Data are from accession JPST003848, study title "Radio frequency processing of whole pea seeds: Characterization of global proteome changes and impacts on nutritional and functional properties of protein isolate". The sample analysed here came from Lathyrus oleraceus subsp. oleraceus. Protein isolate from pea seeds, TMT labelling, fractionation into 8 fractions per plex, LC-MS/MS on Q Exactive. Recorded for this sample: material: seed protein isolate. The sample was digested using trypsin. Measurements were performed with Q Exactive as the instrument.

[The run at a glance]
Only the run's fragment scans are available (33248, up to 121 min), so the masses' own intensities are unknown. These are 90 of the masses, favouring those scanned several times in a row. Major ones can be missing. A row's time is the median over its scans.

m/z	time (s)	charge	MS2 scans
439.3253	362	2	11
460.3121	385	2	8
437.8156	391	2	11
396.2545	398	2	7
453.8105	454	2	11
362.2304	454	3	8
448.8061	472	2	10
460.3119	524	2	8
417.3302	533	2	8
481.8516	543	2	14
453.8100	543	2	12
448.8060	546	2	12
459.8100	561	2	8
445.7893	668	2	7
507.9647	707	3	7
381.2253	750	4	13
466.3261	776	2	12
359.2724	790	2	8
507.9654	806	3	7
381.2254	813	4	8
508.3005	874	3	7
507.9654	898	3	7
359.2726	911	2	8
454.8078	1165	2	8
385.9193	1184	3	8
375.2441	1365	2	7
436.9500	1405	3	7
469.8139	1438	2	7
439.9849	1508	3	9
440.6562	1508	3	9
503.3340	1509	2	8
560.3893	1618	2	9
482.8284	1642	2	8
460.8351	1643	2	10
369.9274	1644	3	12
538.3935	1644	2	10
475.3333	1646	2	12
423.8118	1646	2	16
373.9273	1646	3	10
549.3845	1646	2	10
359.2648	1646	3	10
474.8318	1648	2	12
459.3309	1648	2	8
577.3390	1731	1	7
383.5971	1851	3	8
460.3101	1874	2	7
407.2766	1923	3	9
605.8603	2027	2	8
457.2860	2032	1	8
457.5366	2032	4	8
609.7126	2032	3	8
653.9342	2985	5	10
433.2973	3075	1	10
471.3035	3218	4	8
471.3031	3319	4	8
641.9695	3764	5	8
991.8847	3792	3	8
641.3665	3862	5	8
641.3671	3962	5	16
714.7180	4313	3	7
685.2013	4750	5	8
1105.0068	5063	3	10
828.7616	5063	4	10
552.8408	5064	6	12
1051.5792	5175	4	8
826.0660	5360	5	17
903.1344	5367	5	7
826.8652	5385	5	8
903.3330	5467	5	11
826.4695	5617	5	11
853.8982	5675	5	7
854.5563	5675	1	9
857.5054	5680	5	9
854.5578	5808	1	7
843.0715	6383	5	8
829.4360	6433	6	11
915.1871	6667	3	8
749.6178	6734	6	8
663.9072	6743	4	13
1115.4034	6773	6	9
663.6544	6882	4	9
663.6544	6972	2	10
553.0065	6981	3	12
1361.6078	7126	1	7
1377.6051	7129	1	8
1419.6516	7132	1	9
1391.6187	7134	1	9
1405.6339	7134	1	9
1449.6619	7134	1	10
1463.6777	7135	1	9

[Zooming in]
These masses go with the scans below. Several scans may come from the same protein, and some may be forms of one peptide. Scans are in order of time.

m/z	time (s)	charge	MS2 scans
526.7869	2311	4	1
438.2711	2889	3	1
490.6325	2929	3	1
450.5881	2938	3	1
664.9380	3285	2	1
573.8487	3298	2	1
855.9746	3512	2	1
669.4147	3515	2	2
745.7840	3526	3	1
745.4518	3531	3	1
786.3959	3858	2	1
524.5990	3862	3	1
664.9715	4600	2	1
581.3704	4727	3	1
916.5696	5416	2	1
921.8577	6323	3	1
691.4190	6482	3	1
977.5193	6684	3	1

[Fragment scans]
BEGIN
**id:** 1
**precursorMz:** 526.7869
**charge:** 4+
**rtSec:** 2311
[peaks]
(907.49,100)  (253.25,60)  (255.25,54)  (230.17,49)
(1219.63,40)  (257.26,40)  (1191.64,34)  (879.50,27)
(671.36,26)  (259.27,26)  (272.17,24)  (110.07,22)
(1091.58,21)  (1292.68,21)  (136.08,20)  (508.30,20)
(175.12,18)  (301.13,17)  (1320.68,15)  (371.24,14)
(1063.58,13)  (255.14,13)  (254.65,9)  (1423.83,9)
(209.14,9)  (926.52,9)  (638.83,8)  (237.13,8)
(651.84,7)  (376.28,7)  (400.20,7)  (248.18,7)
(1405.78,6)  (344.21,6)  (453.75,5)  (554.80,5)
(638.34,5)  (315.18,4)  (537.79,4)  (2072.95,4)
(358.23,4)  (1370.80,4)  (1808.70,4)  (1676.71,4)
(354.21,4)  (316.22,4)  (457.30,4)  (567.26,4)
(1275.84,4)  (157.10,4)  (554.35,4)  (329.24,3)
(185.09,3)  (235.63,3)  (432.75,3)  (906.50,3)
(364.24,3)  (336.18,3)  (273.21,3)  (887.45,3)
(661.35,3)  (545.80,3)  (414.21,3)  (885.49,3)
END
Interpreted peaks: 907.49 -> b4, 230.17 -> intact tag, 1219.63 -> b7, 1191.64 -> a7, 879.50 -> a4, 671.36 -> y5, 272.17 -> y2, 110.07 -> immonium H, 1091.58 -> b6, 1292.68 -> a8, 136.08 -> immonium Y, 508.30 -> y4, 175.12 -> y1, 301.13 -> internal YH, 1320.68 -> b8, 371.24 -> y3, 1063.58 -> a6, 255.14 -> y2-17, 254.65 -> y4(2+), 209.14 -> internal HV-28, 237.13 -> internal HV, 651.84 -> b8-18(2+), 400.20 -> internal YHV, 344.21 -> b1, 354.21 -> y3-17, 316.22 -> a1, 157.10 -> internal PS-28, 185.09 -> internal PS, 336.18 -> y5(2+), 414.21 -> internal LYH, 885.49 -> y7
Peptide call: [+229.1629]-NC[+45.9877]GK[+229.1629]PSQTLYHVPR
Probability: 0.90
Source protein: Beta-galactosidase (KIW84_076119, A0A9D4VVH3)

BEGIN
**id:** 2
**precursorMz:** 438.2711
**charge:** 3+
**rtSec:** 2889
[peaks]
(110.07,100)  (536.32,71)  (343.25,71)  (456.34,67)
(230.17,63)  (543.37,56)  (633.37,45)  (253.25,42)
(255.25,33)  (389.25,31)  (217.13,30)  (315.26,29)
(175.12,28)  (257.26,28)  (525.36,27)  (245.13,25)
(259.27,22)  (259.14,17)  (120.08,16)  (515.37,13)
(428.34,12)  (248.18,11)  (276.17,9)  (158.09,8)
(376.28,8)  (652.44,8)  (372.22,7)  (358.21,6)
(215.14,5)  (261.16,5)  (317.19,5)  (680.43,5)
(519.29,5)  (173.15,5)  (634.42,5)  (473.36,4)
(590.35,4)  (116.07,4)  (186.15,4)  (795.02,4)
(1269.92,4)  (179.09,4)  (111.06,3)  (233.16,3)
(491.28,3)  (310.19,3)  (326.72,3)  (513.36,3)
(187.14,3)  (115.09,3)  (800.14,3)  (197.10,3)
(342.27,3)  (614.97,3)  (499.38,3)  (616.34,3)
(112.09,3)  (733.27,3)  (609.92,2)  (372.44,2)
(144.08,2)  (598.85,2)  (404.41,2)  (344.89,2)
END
Interpreted peaks: 110.07 -> immonium H, 536.32 -> y4, 343.25 -> b1, 456.34 -> b2, 230.17 -> intact tag, 543.37 -> b3, 633.37 -> y5, 389.25 -> y3, 217.13 -> internal PF-28, 315.26 -> a1, 175.12 -> y1, 525.36 -> b3-18, 245.13 -> internal PF, 259.14 -> y2-17, 120.08 -> immonium F, 515.37 -> a3, 428.34 -> a2, 276.17 -> y2, 158.09 -> y1-17, 652.44 -> a4, 372.22 -> y3-17, 358.21 -> internal PFL, 215.14 -> internal LT, 261.16 -> internal FL, 317.19 -> y5(2+), 680.43 -> b4, 519.29 -> y4-17, 233.16 -> internal FL-28, 187.14 -> internal LT-28, 616.34 -> y5-17, 112.09 -> immonium R-17
Peptide call: (tmt)-LLSHPFLTR
Probability: 0.99
Source protein: mitogen-activated protein kinase kinase (KIW84_076836, A0A9D5A1P2)

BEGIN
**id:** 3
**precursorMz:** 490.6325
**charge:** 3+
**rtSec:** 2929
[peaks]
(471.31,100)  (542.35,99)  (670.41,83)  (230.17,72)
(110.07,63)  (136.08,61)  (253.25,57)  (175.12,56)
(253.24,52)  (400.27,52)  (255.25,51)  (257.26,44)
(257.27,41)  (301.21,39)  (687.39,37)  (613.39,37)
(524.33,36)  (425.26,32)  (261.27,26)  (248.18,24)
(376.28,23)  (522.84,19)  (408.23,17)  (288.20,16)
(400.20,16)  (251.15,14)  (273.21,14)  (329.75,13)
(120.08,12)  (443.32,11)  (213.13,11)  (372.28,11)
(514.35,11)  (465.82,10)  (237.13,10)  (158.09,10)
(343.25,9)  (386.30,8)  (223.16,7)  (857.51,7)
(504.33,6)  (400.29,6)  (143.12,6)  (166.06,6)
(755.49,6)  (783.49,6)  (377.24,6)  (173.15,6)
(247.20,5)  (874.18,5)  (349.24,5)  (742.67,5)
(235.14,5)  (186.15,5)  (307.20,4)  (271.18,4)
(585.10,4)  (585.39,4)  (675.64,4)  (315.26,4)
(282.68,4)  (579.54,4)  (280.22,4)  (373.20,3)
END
Interpreted peaks: 471.31 -> b3, 542.35 -> b4, 670.41 -> b6, 230.17 -> intact tag, 110.07 -> immonium H, 136.08 -> immonium Y, 175.12 -> y1, 400.27 -> b2, 301.21 -> b1, 687.39 -> y5, 613.39 -> b5, 524.33 -> y4, 425.26 -> y3, 408.23 -> y3-17, 288.20 -> y2, 400.20 -> internal YVH, 251.15 -> internal HL, 273.21 -> a1, 443.32 -> a3, 213.13 -> y3(2+), 372.28 -> a2, 514.35 -> a4, 237.13 -> internal VH, 158.09 -> y1-17, 223.16 -> internal HL-28, 857.51 -> y7, 783.49 -> b7, 271.18 -> y2-17, 585.39 -> a5
Peptide call: (tmt)-AVAAAGLYVHLR
Probability: 0.99
Source protein: Beta-galactosidase (KIW84_076119, A0A9D4VVH3)

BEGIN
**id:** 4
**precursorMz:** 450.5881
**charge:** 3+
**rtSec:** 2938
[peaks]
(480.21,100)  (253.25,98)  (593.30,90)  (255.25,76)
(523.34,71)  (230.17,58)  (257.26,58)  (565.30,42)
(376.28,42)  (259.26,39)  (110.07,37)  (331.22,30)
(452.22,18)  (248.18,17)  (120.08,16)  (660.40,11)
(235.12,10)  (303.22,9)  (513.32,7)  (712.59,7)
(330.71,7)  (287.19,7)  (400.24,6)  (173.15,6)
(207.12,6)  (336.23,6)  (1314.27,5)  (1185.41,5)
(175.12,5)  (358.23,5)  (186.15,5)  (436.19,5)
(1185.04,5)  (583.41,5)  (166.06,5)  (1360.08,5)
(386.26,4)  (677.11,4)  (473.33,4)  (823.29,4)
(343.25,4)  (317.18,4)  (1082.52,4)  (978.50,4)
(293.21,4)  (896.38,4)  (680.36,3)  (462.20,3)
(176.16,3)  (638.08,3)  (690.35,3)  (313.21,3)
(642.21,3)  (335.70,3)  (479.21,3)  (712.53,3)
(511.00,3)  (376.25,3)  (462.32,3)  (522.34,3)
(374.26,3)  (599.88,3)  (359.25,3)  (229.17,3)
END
Interpreted peaks: 480.21 -> b2, 593.30 -> b3, 523.34 -> y2, 230.17 -> intact tag, 565.30 -> a3, 376.28 -> y1, 110.07 -> immonium H, 331.22 -> b1, 452.22 -> a2, 120.08 -> immonium F, 660.40 -> y3, 235.12 -> internal PH, 303.22 -> a1, 330.71 -> y3(2+), 207.12 -> internal PH-28, 462.20 -> b2-18, 690.35 -> b4, 359.25 -> y1-17
Peptide call: [+229.1629]-TC[+45.9877]LPHFK[+229.1629]
Probability: 0.90
Source protein: Glycosyltransferase (KIW84_022239, A0A9D4YEH6)

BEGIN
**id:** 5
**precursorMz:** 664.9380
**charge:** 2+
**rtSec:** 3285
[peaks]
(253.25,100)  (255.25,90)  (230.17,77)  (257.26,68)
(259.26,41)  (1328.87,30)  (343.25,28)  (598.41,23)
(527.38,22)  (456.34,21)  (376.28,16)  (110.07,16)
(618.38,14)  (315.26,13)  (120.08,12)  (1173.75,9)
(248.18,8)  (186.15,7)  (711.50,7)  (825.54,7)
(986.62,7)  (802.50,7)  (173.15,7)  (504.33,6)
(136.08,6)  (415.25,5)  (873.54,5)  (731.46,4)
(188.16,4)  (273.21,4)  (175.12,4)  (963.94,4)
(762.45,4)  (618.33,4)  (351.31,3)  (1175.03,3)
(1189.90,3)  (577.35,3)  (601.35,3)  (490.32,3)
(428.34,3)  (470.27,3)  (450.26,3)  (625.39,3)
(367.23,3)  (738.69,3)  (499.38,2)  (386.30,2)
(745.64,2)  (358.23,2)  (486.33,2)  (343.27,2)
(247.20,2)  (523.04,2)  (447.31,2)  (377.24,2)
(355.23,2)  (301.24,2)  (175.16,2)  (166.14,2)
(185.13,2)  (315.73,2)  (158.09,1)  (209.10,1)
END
Interpreted peaks: 230.17 -> intact tag, 1328.87 -> precursor, 343.25 -> b1, 598.41 -> b4, 527.38 -> b3, 456.34 -> b2, 376.28 -> y1, 618.38 -> y3, 315.26 -> a1, 711.50 -> b5, 825.54 -> b6, 986.62 -> y7, 802.50 -> y5, 504.33 -> y2, 873.54 -> y6, 731.46 -> y4, 601.35 -> y3-17, 428.34 -> a2, 499.38 -> a3, 486.33 -> y2-18
Peptide call: (tmt)-LLAAINQK(tmt)
Probability: 0.99
Source protein: DNA damage-binding protein 1 (KIW84_071575, A0A9D4VKK3)

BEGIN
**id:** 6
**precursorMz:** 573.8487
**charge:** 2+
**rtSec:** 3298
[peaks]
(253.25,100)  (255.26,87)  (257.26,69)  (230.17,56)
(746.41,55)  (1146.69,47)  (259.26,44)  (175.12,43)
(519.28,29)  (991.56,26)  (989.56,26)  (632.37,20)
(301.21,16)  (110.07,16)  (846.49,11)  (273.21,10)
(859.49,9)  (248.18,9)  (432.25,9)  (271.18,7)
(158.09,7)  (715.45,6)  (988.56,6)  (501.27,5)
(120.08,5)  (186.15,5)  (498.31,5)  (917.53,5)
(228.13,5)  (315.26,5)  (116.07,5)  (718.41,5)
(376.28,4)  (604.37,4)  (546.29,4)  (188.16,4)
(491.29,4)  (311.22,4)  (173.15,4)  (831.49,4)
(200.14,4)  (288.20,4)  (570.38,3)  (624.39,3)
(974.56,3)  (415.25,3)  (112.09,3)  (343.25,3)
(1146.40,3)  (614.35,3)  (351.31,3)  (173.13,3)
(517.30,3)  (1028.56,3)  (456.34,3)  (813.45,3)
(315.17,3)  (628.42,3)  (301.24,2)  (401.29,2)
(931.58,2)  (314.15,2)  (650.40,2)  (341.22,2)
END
Interpreted peaks: 230.17 -> intact tag, 746.41 -> b5, 1146.69 -> precursor, 175.12 -> y1, 519.28 -> b3, 632.37 -> b4, 301.21 -> b1, 846.49 -> y7, 273.21 -> a1, 859.49 -> b6, 432.25 -> b2, 271.18 -> y2-17, 158.09 -> y1-17, 715.45 -> y6, 501.27 -> b3-18, 498.31 -> y4-17, 718.41 -> a5, 604.37 -> a4, 491.29 -> a3, 831.49 -> a6, 288.20 -> y2, 112.09 -> immonium R-17, 614.35 -> b4-18, 315.17 -> internal SIN, 628.42 -> y5, 401.29 -> y3, 341.22 -> internal INL
Peptide call: (tmt)-AMSINLLR
Probability: 0.99
Source protein: Oxidoreductase glyr1 (KIW84_045388, A0A9D5AX55)

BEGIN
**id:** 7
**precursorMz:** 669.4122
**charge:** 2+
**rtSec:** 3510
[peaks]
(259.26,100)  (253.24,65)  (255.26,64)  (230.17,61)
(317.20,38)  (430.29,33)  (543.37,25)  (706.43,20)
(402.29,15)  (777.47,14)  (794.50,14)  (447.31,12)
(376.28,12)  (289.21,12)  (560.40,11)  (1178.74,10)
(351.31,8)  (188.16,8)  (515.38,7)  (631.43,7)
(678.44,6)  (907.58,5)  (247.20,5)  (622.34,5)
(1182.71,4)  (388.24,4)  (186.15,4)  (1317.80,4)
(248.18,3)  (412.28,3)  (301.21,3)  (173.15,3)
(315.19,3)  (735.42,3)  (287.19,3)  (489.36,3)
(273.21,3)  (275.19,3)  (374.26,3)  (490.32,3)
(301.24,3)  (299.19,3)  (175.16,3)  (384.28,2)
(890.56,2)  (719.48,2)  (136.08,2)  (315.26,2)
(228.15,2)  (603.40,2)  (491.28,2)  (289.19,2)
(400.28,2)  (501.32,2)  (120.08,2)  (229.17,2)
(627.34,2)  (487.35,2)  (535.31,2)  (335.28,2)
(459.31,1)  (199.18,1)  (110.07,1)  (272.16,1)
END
Interpreted peaks: 230.17 -> intact tag, 317.20 -> b1, 376.28 -> y1, 289.21 -> a1, 622.34 -> b4, 388.24 -> b2, 735.42 -> b5, 490.32 -> y2, 603.40 -> y3, 120.08 -> immonium F, 535.31 -> b3
Peptide call: (tmt)-SAFSLLNK(tmt)
Probability: 0.90
Source protein: VAMP-like protein ykt61 (KIW84_041869, A0A9D5AM03)

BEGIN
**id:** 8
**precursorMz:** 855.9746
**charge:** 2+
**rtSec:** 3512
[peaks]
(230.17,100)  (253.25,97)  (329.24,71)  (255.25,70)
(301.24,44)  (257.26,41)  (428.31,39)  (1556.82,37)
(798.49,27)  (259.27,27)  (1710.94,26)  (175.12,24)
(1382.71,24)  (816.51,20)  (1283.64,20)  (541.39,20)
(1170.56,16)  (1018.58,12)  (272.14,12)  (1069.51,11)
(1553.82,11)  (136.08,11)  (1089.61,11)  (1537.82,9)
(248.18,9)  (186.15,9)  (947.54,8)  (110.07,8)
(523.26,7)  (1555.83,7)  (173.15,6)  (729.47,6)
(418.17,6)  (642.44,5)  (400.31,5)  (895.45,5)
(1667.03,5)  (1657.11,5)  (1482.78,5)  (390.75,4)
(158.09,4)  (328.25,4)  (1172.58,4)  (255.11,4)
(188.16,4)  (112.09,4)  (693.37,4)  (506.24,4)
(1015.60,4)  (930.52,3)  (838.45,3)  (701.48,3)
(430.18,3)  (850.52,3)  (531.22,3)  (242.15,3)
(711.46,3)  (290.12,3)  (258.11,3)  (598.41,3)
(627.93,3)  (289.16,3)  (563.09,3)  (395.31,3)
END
Interpreted peaks: 230.17 -> intact tag, 329.24 -> b1, 301.24 -> a1, 428.31 -> b2, 798.49 -> b6-18, 1710.94 -> precursor, 175.12 -> y1, 1382.71 -> y13, 816.51 -> b6, 1283.64 -> y12, 541.39 -> b3, 1170.56 -> y11, 1018.58 -> b8, 272.14 -> y2-17, 1069.51 -> y10, 136.08 -> immonium Y, 1089.61 -> b9, 947.54 -> b7, 523.26 -> y4, 729.47 -> b5, 642.44 -> b4, 400.31 -> a2, 895.45 -> y8, 158.09 -> y1-17, 112.09 -> immonium R-17, 693.37 -> y6, 506.24 -> y4-17, 701.48 -> a5, 242.15 -> internal AAV, 711.46 -> b5-18, 290.12 -> internal SMA, 289.16 -> y2
Peptide call: (tmt)-VVLTSSMAAVAYNR
Probability: 0.99
Source protein: NAD-dependent epimerase/dehydratase domain-containing protein (KIW84_010005, A0A9D5B967)

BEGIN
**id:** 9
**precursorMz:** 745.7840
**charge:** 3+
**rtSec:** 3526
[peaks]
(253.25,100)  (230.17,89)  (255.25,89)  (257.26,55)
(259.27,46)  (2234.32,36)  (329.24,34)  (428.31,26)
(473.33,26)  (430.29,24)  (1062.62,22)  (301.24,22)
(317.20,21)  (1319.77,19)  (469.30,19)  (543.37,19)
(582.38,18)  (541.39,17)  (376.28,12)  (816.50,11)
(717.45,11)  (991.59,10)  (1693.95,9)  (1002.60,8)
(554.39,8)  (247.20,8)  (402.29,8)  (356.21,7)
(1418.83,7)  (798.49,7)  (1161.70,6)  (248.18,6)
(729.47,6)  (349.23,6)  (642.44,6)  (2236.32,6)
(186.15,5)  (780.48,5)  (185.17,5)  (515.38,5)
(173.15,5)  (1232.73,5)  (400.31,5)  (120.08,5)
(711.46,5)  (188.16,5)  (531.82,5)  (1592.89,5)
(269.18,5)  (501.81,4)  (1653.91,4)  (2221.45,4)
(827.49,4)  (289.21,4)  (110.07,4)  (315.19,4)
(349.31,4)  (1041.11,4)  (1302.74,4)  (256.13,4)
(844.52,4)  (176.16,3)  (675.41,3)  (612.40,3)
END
Interpreted peaks: 230.17 -> intact tag, 2234.32 -> precursor, 329.24 -> b1, 428.31 -> b2, 473.33 -> y2, 1062.62 -> y7, 301.24 -> a1, 1319.77 -> y10, 541.39 -> b3, 376.28 -> y1, 816.50 -> b6, 991.59 -> y6, 1693.95 -> y14, 1002.60 -> b8, 1418.83 -> y11, 798.49 -> b6-18, 1161.70 -> y8, 729.47 -> b5, 642.44 -> b4, 1232.73 -> y9, 400.31 -> a2, 120.08 -> immonium F, 711.46 -> b5-18, 531.82 -> y7(2+), 1592.89 -> y13, 827.49 -> y5-17, 1302.74 -> y10-17, 844.52 -> y5, 612.40 -> y3-17
Peptide call: (tmt)-VVLTSSVSAVAFNTRPK(tmt) picked at isotope +1
Probability: 0.99
Source protein: a variant or close relative of NAD-dependent epimerase/dehydratase domain-containing protein (KIW84_010005, A0A9D5B967)

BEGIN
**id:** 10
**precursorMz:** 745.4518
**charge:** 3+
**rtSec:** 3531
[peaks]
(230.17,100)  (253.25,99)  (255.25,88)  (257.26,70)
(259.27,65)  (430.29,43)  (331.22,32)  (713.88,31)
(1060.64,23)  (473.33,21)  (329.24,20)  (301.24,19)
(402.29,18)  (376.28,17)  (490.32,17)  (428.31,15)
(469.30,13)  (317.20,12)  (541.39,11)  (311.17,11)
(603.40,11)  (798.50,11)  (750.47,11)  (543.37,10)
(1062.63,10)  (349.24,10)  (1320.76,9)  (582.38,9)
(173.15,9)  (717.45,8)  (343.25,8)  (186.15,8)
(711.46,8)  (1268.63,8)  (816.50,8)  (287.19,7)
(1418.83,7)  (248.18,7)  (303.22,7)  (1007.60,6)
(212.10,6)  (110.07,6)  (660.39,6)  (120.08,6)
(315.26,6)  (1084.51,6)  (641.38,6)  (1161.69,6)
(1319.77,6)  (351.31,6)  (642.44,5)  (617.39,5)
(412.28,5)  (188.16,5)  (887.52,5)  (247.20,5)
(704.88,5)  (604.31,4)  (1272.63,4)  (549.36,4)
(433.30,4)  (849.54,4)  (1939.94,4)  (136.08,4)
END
Interpreted peaks: 230.17 -> intact tag, 473.33 -> y2, 329.24 -> b1, 301.24 -> a1, 376.28 -> y1, 428.31 -> b2, 541.39 -> b3, 798.50 -> b6-18, 1062.63 -> y7, 711.46 -> b5-18, 816.50 -> b6, 1418.83 -> y11, 660.39 -> y10(2+), 120.08 -> immonium F, 1161.69 -> y8, 1319.77 -> y10, 642.44 -> b4
Peptide call: (tmt)-VVLTSSVSAVAFNTRPK(tmt)
Probability: 0.99
Source protein: a variant or close relative of NAD-dependent epimerase/dehydratase domain-containing protein (KIW84_010005, A0A9D5B967)

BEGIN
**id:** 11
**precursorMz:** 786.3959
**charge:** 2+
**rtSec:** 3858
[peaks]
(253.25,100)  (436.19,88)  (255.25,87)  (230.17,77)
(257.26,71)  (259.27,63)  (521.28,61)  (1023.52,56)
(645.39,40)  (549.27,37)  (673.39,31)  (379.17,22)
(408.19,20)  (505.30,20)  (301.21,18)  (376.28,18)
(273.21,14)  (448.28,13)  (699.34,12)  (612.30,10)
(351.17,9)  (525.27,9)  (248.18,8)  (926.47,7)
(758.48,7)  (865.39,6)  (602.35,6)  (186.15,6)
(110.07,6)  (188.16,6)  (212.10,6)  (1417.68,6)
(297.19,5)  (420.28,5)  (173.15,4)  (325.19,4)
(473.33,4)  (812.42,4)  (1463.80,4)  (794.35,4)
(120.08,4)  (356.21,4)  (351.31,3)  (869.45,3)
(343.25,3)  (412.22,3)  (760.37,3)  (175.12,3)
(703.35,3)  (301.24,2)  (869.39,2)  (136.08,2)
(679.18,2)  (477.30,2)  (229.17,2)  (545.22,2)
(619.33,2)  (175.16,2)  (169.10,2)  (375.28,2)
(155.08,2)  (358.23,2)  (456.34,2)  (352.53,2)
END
Interpreted peaks: 436.19 -> b2, 230.17 -> intact tag, 521.28 -> a3, 1023.52 -> y8, 549.27 -> b3, 379.17 -> b1, 408.19 -> a2, 376.28 -> y1, 699.34 -> y4, 612.30 -> y3, 351.17 -> a1, 525.27 -> y2, 926.47 -> y7, 212.10 -> internal PGG, 325.19 -> internal GIPG, 812.42 -> y5, 869.45 -> y6, 412.22 -> internal PGGLS, 760.37 -> b6, 703.35 -> b5
Peptide call: [+229.1629]-C[+45.9877]GIPGGLSSC[+45.9877]K[+229.1629]
Probability: 0.90
Source protein: Bifunctional inhibitor/plant lipid transfer protein/seed storage helical domain-containing protein (KIW84_042148, A0A9D4XEJ9)

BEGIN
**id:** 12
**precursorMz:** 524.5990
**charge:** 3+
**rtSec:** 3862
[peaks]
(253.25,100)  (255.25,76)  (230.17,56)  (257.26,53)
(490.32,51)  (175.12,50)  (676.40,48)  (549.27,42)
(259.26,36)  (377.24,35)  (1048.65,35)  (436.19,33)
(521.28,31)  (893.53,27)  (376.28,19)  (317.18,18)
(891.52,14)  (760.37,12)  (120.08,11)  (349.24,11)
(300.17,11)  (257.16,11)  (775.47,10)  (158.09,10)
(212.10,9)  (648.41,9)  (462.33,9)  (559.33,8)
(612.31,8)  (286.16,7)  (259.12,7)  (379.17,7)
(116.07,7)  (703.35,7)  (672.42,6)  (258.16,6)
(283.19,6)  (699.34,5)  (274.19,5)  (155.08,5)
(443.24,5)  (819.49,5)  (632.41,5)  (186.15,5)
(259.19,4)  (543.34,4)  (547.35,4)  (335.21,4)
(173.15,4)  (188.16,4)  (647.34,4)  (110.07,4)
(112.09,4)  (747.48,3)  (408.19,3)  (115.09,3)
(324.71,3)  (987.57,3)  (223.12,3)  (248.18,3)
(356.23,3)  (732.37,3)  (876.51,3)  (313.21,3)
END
The same neutral mass as scan 11, at another charge and at about the same time. Shared peaks include scan 11's b1, b2, b3, b5, b6, y1, y3 and y4.
Interpreted peaks: 230.17 -> intact tag, 549.27 -> b3, 436.19 -> b2, 521.28 -> a3, 376.28 -> y1, 760.37 -> b6, 612.31 -> y3, 379.17 -> b1, 703.35 -> b5, 699.34 -> y4, 408.19 -> a2, 732.37 -> a6
Peptide call: [+229.1629]-C[+45.9877]GIPGGLSSC[+45.9877]K[+229.1629]
Probability: 0.90
Source protein: Bifunctional inhibitor/plant lipid transfer protein/seed storage helical domain-containing protein (KIW84_042148, A0A9D4XEJ9)

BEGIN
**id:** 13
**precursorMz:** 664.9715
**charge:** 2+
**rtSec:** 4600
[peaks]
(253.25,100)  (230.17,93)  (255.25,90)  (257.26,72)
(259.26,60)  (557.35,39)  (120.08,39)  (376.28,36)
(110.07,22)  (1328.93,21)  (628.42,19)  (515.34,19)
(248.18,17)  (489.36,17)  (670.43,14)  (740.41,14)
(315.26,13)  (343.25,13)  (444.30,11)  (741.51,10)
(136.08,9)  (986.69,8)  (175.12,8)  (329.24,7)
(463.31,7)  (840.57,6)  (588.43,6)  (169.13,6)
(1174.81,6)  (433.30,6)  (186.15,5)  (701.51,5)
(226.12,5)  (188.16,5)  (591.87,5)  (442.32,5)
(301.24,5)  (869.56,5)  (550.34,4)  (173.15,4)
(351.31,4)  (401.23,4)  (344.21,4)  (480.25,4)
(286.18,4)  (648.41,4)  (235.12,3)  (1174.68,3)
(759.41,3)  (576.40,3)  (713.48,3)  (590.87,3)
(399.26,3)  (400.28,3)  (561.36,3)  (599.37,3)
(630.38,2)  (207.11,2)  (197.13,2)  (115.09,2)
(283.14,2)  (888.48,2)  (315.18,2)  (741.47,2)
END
Interpreted peaks: 230.17 -> intact tag, 376.28 -> y1, 1328.93 -> precursor, 628.42 -> b4, 515.34 -> b3, 489.36 -> y2, 315.26 -> a1, 343.25 -> b1, 444.30 -> b2, 741.51 -> b5, 986.69 -> y7, 840.57 -> b6, 588.43 -> y3, 701.51 -> y4
Peptide call: (tmt)-ITALLVLK(tmt)
Probability: 0.99
Source protein: VAMP-like protein ykt61 (KIW84_041869, A0A9D5AM03)

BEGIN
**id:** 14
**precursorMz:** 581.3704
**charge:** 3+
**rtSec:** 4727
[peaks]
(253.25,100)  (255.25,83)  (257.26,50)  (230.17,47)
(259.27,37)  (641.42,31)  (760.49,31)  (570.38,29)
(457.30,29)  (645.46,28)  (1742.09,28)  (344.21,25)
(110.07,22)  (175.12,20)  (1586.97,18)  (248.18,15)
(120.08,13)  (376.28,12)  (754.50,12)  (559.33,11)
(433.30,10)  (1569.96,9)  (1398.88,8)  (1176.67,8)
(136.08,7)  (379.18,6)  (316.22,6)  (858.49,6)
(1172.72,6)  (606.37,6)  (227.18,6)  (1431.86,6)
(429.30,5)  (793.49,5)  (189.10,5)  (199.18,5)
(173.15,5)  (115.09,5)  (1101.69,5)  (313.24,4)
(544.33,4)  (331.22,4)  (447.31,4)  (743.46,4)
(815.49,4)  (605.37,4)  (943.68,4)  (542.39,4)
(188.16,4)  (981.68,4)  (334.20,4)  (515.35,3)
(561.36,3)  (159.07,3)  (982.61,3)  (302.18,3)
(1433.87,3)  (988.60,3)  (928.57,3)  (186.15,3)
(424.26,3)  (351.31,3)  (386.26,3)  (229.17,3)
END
Interpreted peaks: 230.17 -> intact tag, 641.42 -> b4, 760.49 -> y4, 570.38 -> b3, 457.30 -> b2, 645.46 -> y3, 1742.09 -> precursor, 344.21 -> b1, 175.12 -> y1, 754.50 -> b5, 1398.88 -> y10, 316.22 -> a1, 858.49 -> y5-17, 1172.72 -> y8, 429.30 -> a2, 1101.69 -> y7, 743.46 -> y4-17, 542.39 -> a3, 515.35 -> y2-17, 982.61 -> b7, 988.60 -> y6
Peptide call: (tmt)-NLLALIDDLK(tmt)R
Probability: 0.99
Source protein: Glycosyltransferase (KIW84_041080, A0A9D4XC23)

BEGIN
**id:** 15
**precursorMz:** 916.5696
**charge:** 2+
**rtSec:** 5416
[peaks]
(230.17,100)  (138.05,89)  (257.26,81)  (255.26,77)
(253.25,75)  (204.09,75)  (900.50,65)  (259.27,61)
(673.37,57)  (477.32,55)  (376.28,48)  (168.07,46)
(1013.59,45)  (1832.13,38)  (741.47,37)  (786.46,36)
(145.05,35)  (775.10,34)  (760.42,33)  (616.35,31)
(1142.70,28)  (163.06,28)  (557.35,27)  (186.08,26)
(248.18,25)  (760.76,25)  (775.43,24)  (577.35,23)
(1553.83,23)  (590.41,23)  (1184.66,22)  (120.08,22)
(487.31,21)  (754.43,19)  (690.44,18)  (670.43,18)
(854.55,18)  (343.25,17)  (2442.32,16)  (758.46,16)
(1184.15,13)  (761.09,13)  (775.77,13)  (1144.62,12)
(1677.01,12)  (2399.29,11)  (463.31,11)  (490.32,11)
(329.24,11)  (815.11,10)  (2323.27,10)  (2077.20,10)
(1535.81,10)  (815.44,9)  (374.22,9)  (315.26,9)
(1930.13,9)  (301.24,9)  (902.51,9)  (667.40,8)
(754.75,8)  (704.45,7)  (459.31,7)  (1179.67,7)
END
Interpreted peaks: 230.17 -> intact tag, 477.32 -> y2, 376.28 -> y1, 1832.13 -> precursor, 1142.70 -> y8, 577.35 -> b3, 590.41 -> y3, 120.08 -> immonium F, 690.44 -> b4, 343.25 -> b1, 490.32 -> b2, 315.26 -> a1, 459.31 -> y2-18
Peptide call: (tmt)-LFSLPDLNLITK(tmt)
Probability: 0.99
Source protein: DNA damage-binding protein 1 (KIW84_071575, A0A9D4VKK3)

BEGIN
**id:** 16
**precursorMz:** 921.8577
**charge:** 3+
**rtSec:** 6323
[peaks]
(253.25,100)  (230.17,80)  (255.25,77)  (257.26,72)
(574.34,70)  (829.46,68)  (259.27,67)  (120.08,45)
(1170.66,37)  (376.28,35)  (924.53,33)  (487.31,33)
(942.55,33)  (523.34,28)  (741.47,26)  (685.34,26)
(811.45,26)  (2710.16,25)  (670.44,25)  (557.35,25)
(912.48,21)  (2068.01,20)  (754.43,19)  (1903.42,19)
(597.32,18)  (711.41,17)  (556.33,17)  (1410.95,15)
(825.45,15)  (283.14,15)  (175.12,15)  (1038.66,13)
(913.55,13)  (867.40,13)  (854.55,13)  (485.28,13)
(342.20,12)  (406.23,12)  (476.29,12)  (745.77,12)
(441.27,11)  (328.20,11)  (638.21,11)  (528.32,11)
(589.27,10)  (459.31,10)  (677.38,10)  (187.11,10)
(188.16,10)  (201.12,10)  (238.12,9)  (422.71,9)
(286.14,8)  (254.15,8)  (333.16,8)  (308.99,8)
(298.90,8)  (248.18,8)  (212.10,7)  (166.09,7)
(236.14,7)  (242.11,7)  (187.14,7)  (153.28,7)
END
Interpreted peaks: 230.17 -> intact tag, 574.34 -> b4, 829.46 -> b7, 120.08 -> immonium F, 1170.66 -> b10, 376.28 -> y1, 924.53 -> b8-18, 487.31 -> b3, 942.55 -> b8, 523.34 -> y2, 811.45 -> b7-18, 912.48 -> y6, 597.32 -> internal PGTLLD, 711.41 -> y4, 556.33 -> b4-18, 825.45 -> y5, 342.20 -> internal LLD, 441.27 -> internal LLDV, 459.31 -> a3, 286.14 -> internal DLG, 242.11 -> internal SPG
Peptide call: (tmt)-SGLSPGTLLDVLDLGAISNGMFK(tmt)
Probability: 0.90
Source protein: Oxidoreductase glyr1 (KIW84_045388, A0A9D5AX55)

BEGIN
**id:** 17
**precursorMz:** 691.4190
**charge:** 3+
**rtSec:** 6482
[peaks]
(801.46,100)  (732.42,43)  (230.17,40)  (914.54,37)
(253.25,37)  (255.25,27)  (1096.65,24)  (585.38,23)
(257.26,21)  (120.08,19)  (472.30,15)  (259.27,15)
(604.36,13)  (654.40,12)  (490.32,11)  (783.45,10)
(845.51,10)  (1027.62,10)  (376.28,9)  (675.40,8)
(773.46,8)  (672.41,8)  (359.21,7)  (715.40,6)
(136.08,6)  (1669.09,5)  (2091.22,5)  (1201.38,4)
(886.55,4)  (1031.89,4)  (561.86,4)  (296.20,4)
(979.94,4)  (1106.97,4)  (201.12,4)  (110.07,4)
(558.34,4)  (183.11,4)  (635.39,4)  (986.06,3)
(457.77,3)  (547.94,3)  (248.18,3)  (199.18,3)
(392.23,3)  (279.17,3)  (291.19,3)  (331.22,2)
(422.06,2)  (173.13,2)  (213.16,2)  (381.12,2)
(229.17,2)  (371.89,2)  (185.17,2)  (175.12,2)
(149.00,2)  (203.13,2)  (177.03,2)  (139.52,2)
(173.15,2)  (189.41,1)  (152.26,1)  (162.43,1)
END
Interpreted peaks: 801.46 -> b5, 732.42 -> y5, 230.17 -> intact tag, 914.54 -> b6, 1096.65 -> b8-18, 585.38 -> b3, 472.30 -> b2, 604.36 -> y3, 654.40 -> b4-18, 490.32 -> y2, 783.45 -> b5-18, 845.51 -> y6, 1027.62 -> b7, 376.28 -> y1, 675.40 -> y4, 773.46 -> a5, 672.41 -> b4, 359.21 -> b1, 715.40 -> y5-17, 886.55 -> a6, 201.12 -> internal IS, 183.11 -> internal IS-18, 331.22 -> a1, 173.13 -> internal IS-28
Peptide call: (tmt)-EIISEILSLLGANNK(tmt)
Probability: 0.99
Source protein: Cytochrome P450 (Q6YA92)

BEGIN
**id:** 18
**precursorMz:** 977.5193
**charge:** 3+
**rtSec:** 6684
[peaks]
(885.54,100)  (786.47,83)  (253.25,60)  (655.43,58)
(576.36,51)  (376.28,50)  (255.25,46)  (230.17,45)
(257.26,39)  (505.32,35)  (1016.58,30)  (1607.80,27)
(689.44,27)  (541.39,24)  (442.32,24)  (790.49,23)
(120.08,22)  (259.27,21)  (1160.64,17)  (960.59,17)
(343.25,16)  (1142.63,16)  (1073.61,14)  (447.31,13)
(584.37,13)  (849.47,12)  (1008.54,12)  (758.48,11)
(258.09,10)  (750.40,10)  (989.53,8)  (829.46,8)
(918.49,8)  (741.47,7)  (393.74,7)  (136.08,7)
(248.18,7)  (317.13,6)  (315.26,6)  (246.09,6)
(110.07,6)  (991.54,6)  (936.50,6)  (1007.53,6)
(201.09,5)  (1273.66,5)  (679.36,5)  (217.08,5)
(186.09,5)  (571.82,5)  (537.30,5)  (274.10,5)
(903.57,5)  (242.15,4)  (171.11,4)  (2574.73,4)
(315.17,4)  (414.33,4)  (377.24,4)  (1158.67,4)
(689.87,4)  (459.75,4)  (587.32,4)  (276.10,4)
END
Interpreted peaks: 885.54 -> b6, 786.47 -> b5, 655.43 -> b4, 576.36 -> y3, 376.28 -> y1, 230.17 -> intact tag, 505.32 -> y2, 1016.58 -> b7, 1607.80 -> b13, 689.44 -> y4, 541.39 -> b3, 442.32 -> b2, 790.49 -> y5, 120.08 -> immonium F, 1160.64 -> b9, 960.59 -> y7, 343.25 -> b1, 1142.63 -> b9-18, 1073.61 -> b8, 758.48 -> a5, 258.09 -> internal MGS-18, 317.13 -> internal MNA, 315.26 -> a1, 246.09 -> internal NM, 201.09 -> internal AE, 1273.66 -> b10-18, 217.08 -> internal SE, 186.09 -> internal NA, 274.10 -> internal SEG, 903.57 -> y6, 171.11 -> internal GL, 414.33 -> a2, 1158.67 -> y9-18, 276.10 -> internal MGS
Peptide call: (tmt)-LVVNMVMGSMMNAFSEGLTLAEK(tmt)
Probability: 0.99
Source protein: Oxidoreductase glyr1 (KIW84_045388, A0A9D5AX55)

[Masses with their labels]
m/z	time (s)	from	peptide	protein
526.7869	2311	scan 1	[+229.1629]-NC[+45.9877]GK[+229.1629]PSQTLYHVPR	Beta-galactosidase (A0A9D4VVH3)
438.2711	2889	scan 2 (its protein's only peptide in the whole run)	(tmt)-LLSHPFLTR	mitogen-activated protein kinase kinase (A0A9D5A1P2) (rests on one peptide)
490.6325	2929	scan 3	(tmt)-AVAAAGLYVHLR	Beta-galactosidase (A0A9D4VVH3)
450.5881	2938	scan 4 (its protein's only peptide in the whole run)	[+229.1629]-TC[+45.9877]LPHFK[+229.1629]	Glycosyltransferase (A0A9D4YEH6) (rests on one peptide)
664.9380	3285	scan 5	(tmt)-LLAAINQK(tmt)	DNA damage-binding protein 1 (A0A9D4VKK3)
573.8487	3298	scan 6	(tmt)-AMSINLLR	Oxidoreductase glyr1 (A0A9D5AX55)
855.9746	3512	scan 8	(tmt)-VVLTSSMAAVAYNR	NAD-dependent epimerase/dehydratase domain-containing protein (A0A9D5B967)
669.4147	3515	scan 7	(tmt)-SAFSLLNK(tmt)	VAMP-like protein ykt61 (A0A9D5AM03)
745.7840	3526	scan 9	(tmt)-VVLTSSVSAVAFNTRPK(tmt) picked at isotope +1	a variant or close relative of NAD-dependent epimerase/dehydratase domain-containing protein (A0A9D5B967)
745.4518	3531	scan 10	(tmt)-VVLTSSVSAVAFNTRPK(tmt)	a variant or close relative of NAD-dependent epimerase/dehydratase domain-containing protein (A0A9D5B967)
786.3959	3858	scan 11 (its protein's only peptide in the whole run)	[+229.1629]-C[+45.9877]GIPGGLSSC[+45.9877]K[+229.1629]	Bifunctional inhibitor/plant lipid transfer protein/seed storage helical domain-containing protein (A0A9D4XEJ9) (rests on one peptide)
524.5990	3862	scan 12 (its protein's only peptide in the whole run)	[+229.1629]-C[+45.9877]GIPGGLSSC[+45.9877]K[+229.1629]	Bifunctional inhibitor/plant lipid transfer protein/seed storage helical domain-containing protein (A0A9D4XEJ9) (rests on one peptide)
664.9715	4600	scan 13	(tmt)-ITALLVLK(tmt)	VAMP-like protein ykt61 (A0A9D5AM03)
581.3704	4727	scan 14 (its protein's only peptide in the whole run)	(tmt)-NLLALIDDLK(tmt)R	Glycosyltransferase (A0A9D4XC23) (rests on one peptide)
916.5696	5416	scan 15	(tmt)-LFSLPDLNLITK(tmt)	DNA damage-binding protein 1 (A0A9D4VKK3)
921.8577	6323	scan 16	(tmt)-SGLSPGTLLDVLDLGAISNGMFK(tmt)	Oxidoreductase glyr1 (A0A9D5AX55)
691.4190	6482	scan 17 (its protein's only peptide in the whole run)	(tmt)-EIISEILSLLGANNK(tmt)	Cytochrome P450 (Q6YA92) (rests on one peptide)
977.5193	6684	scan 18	(tmt)-LVVNMVMGSMMNAFSEGLTLAEK(tmt)	Oxidoreductase glyr1 (A0A9D5AX55)

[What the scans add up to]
- Scans 1 and 3: 2 peptides of Beta-galactosidase (KIW84_076119, A0A9D4VVH3). These scans cover residues 124-135 and 706-719 of its 861 residues.
- Scans 5 and 15: 2 peptides of DNA damage-binding protein 1 (KIW84_071575, A0A9D4VKK3). These scans cover residues 562-573 and 836-843 of its 1089 residues.
- Scans 6, 16 and 18: 3 peptides of Oxidoreductase glyr1 (KIW84_045388, A0A9D5AX55). These scans cover residues 14-21 and 170-215 of its 284 residues.
- Scans 7 and 13: 2 peptides of VAMP-like protein ykt61 (KIW84_041869, A0A9D5AM03). These scans cover residues 3-10 and 90-97 of its 199 residues.
- Scans 8, 9 and 10: 2 peptides of NAD-dependent epimerase/dehydratase domain-containing protein (KIW84_010005, A0A9D5B967) or of its close relatives.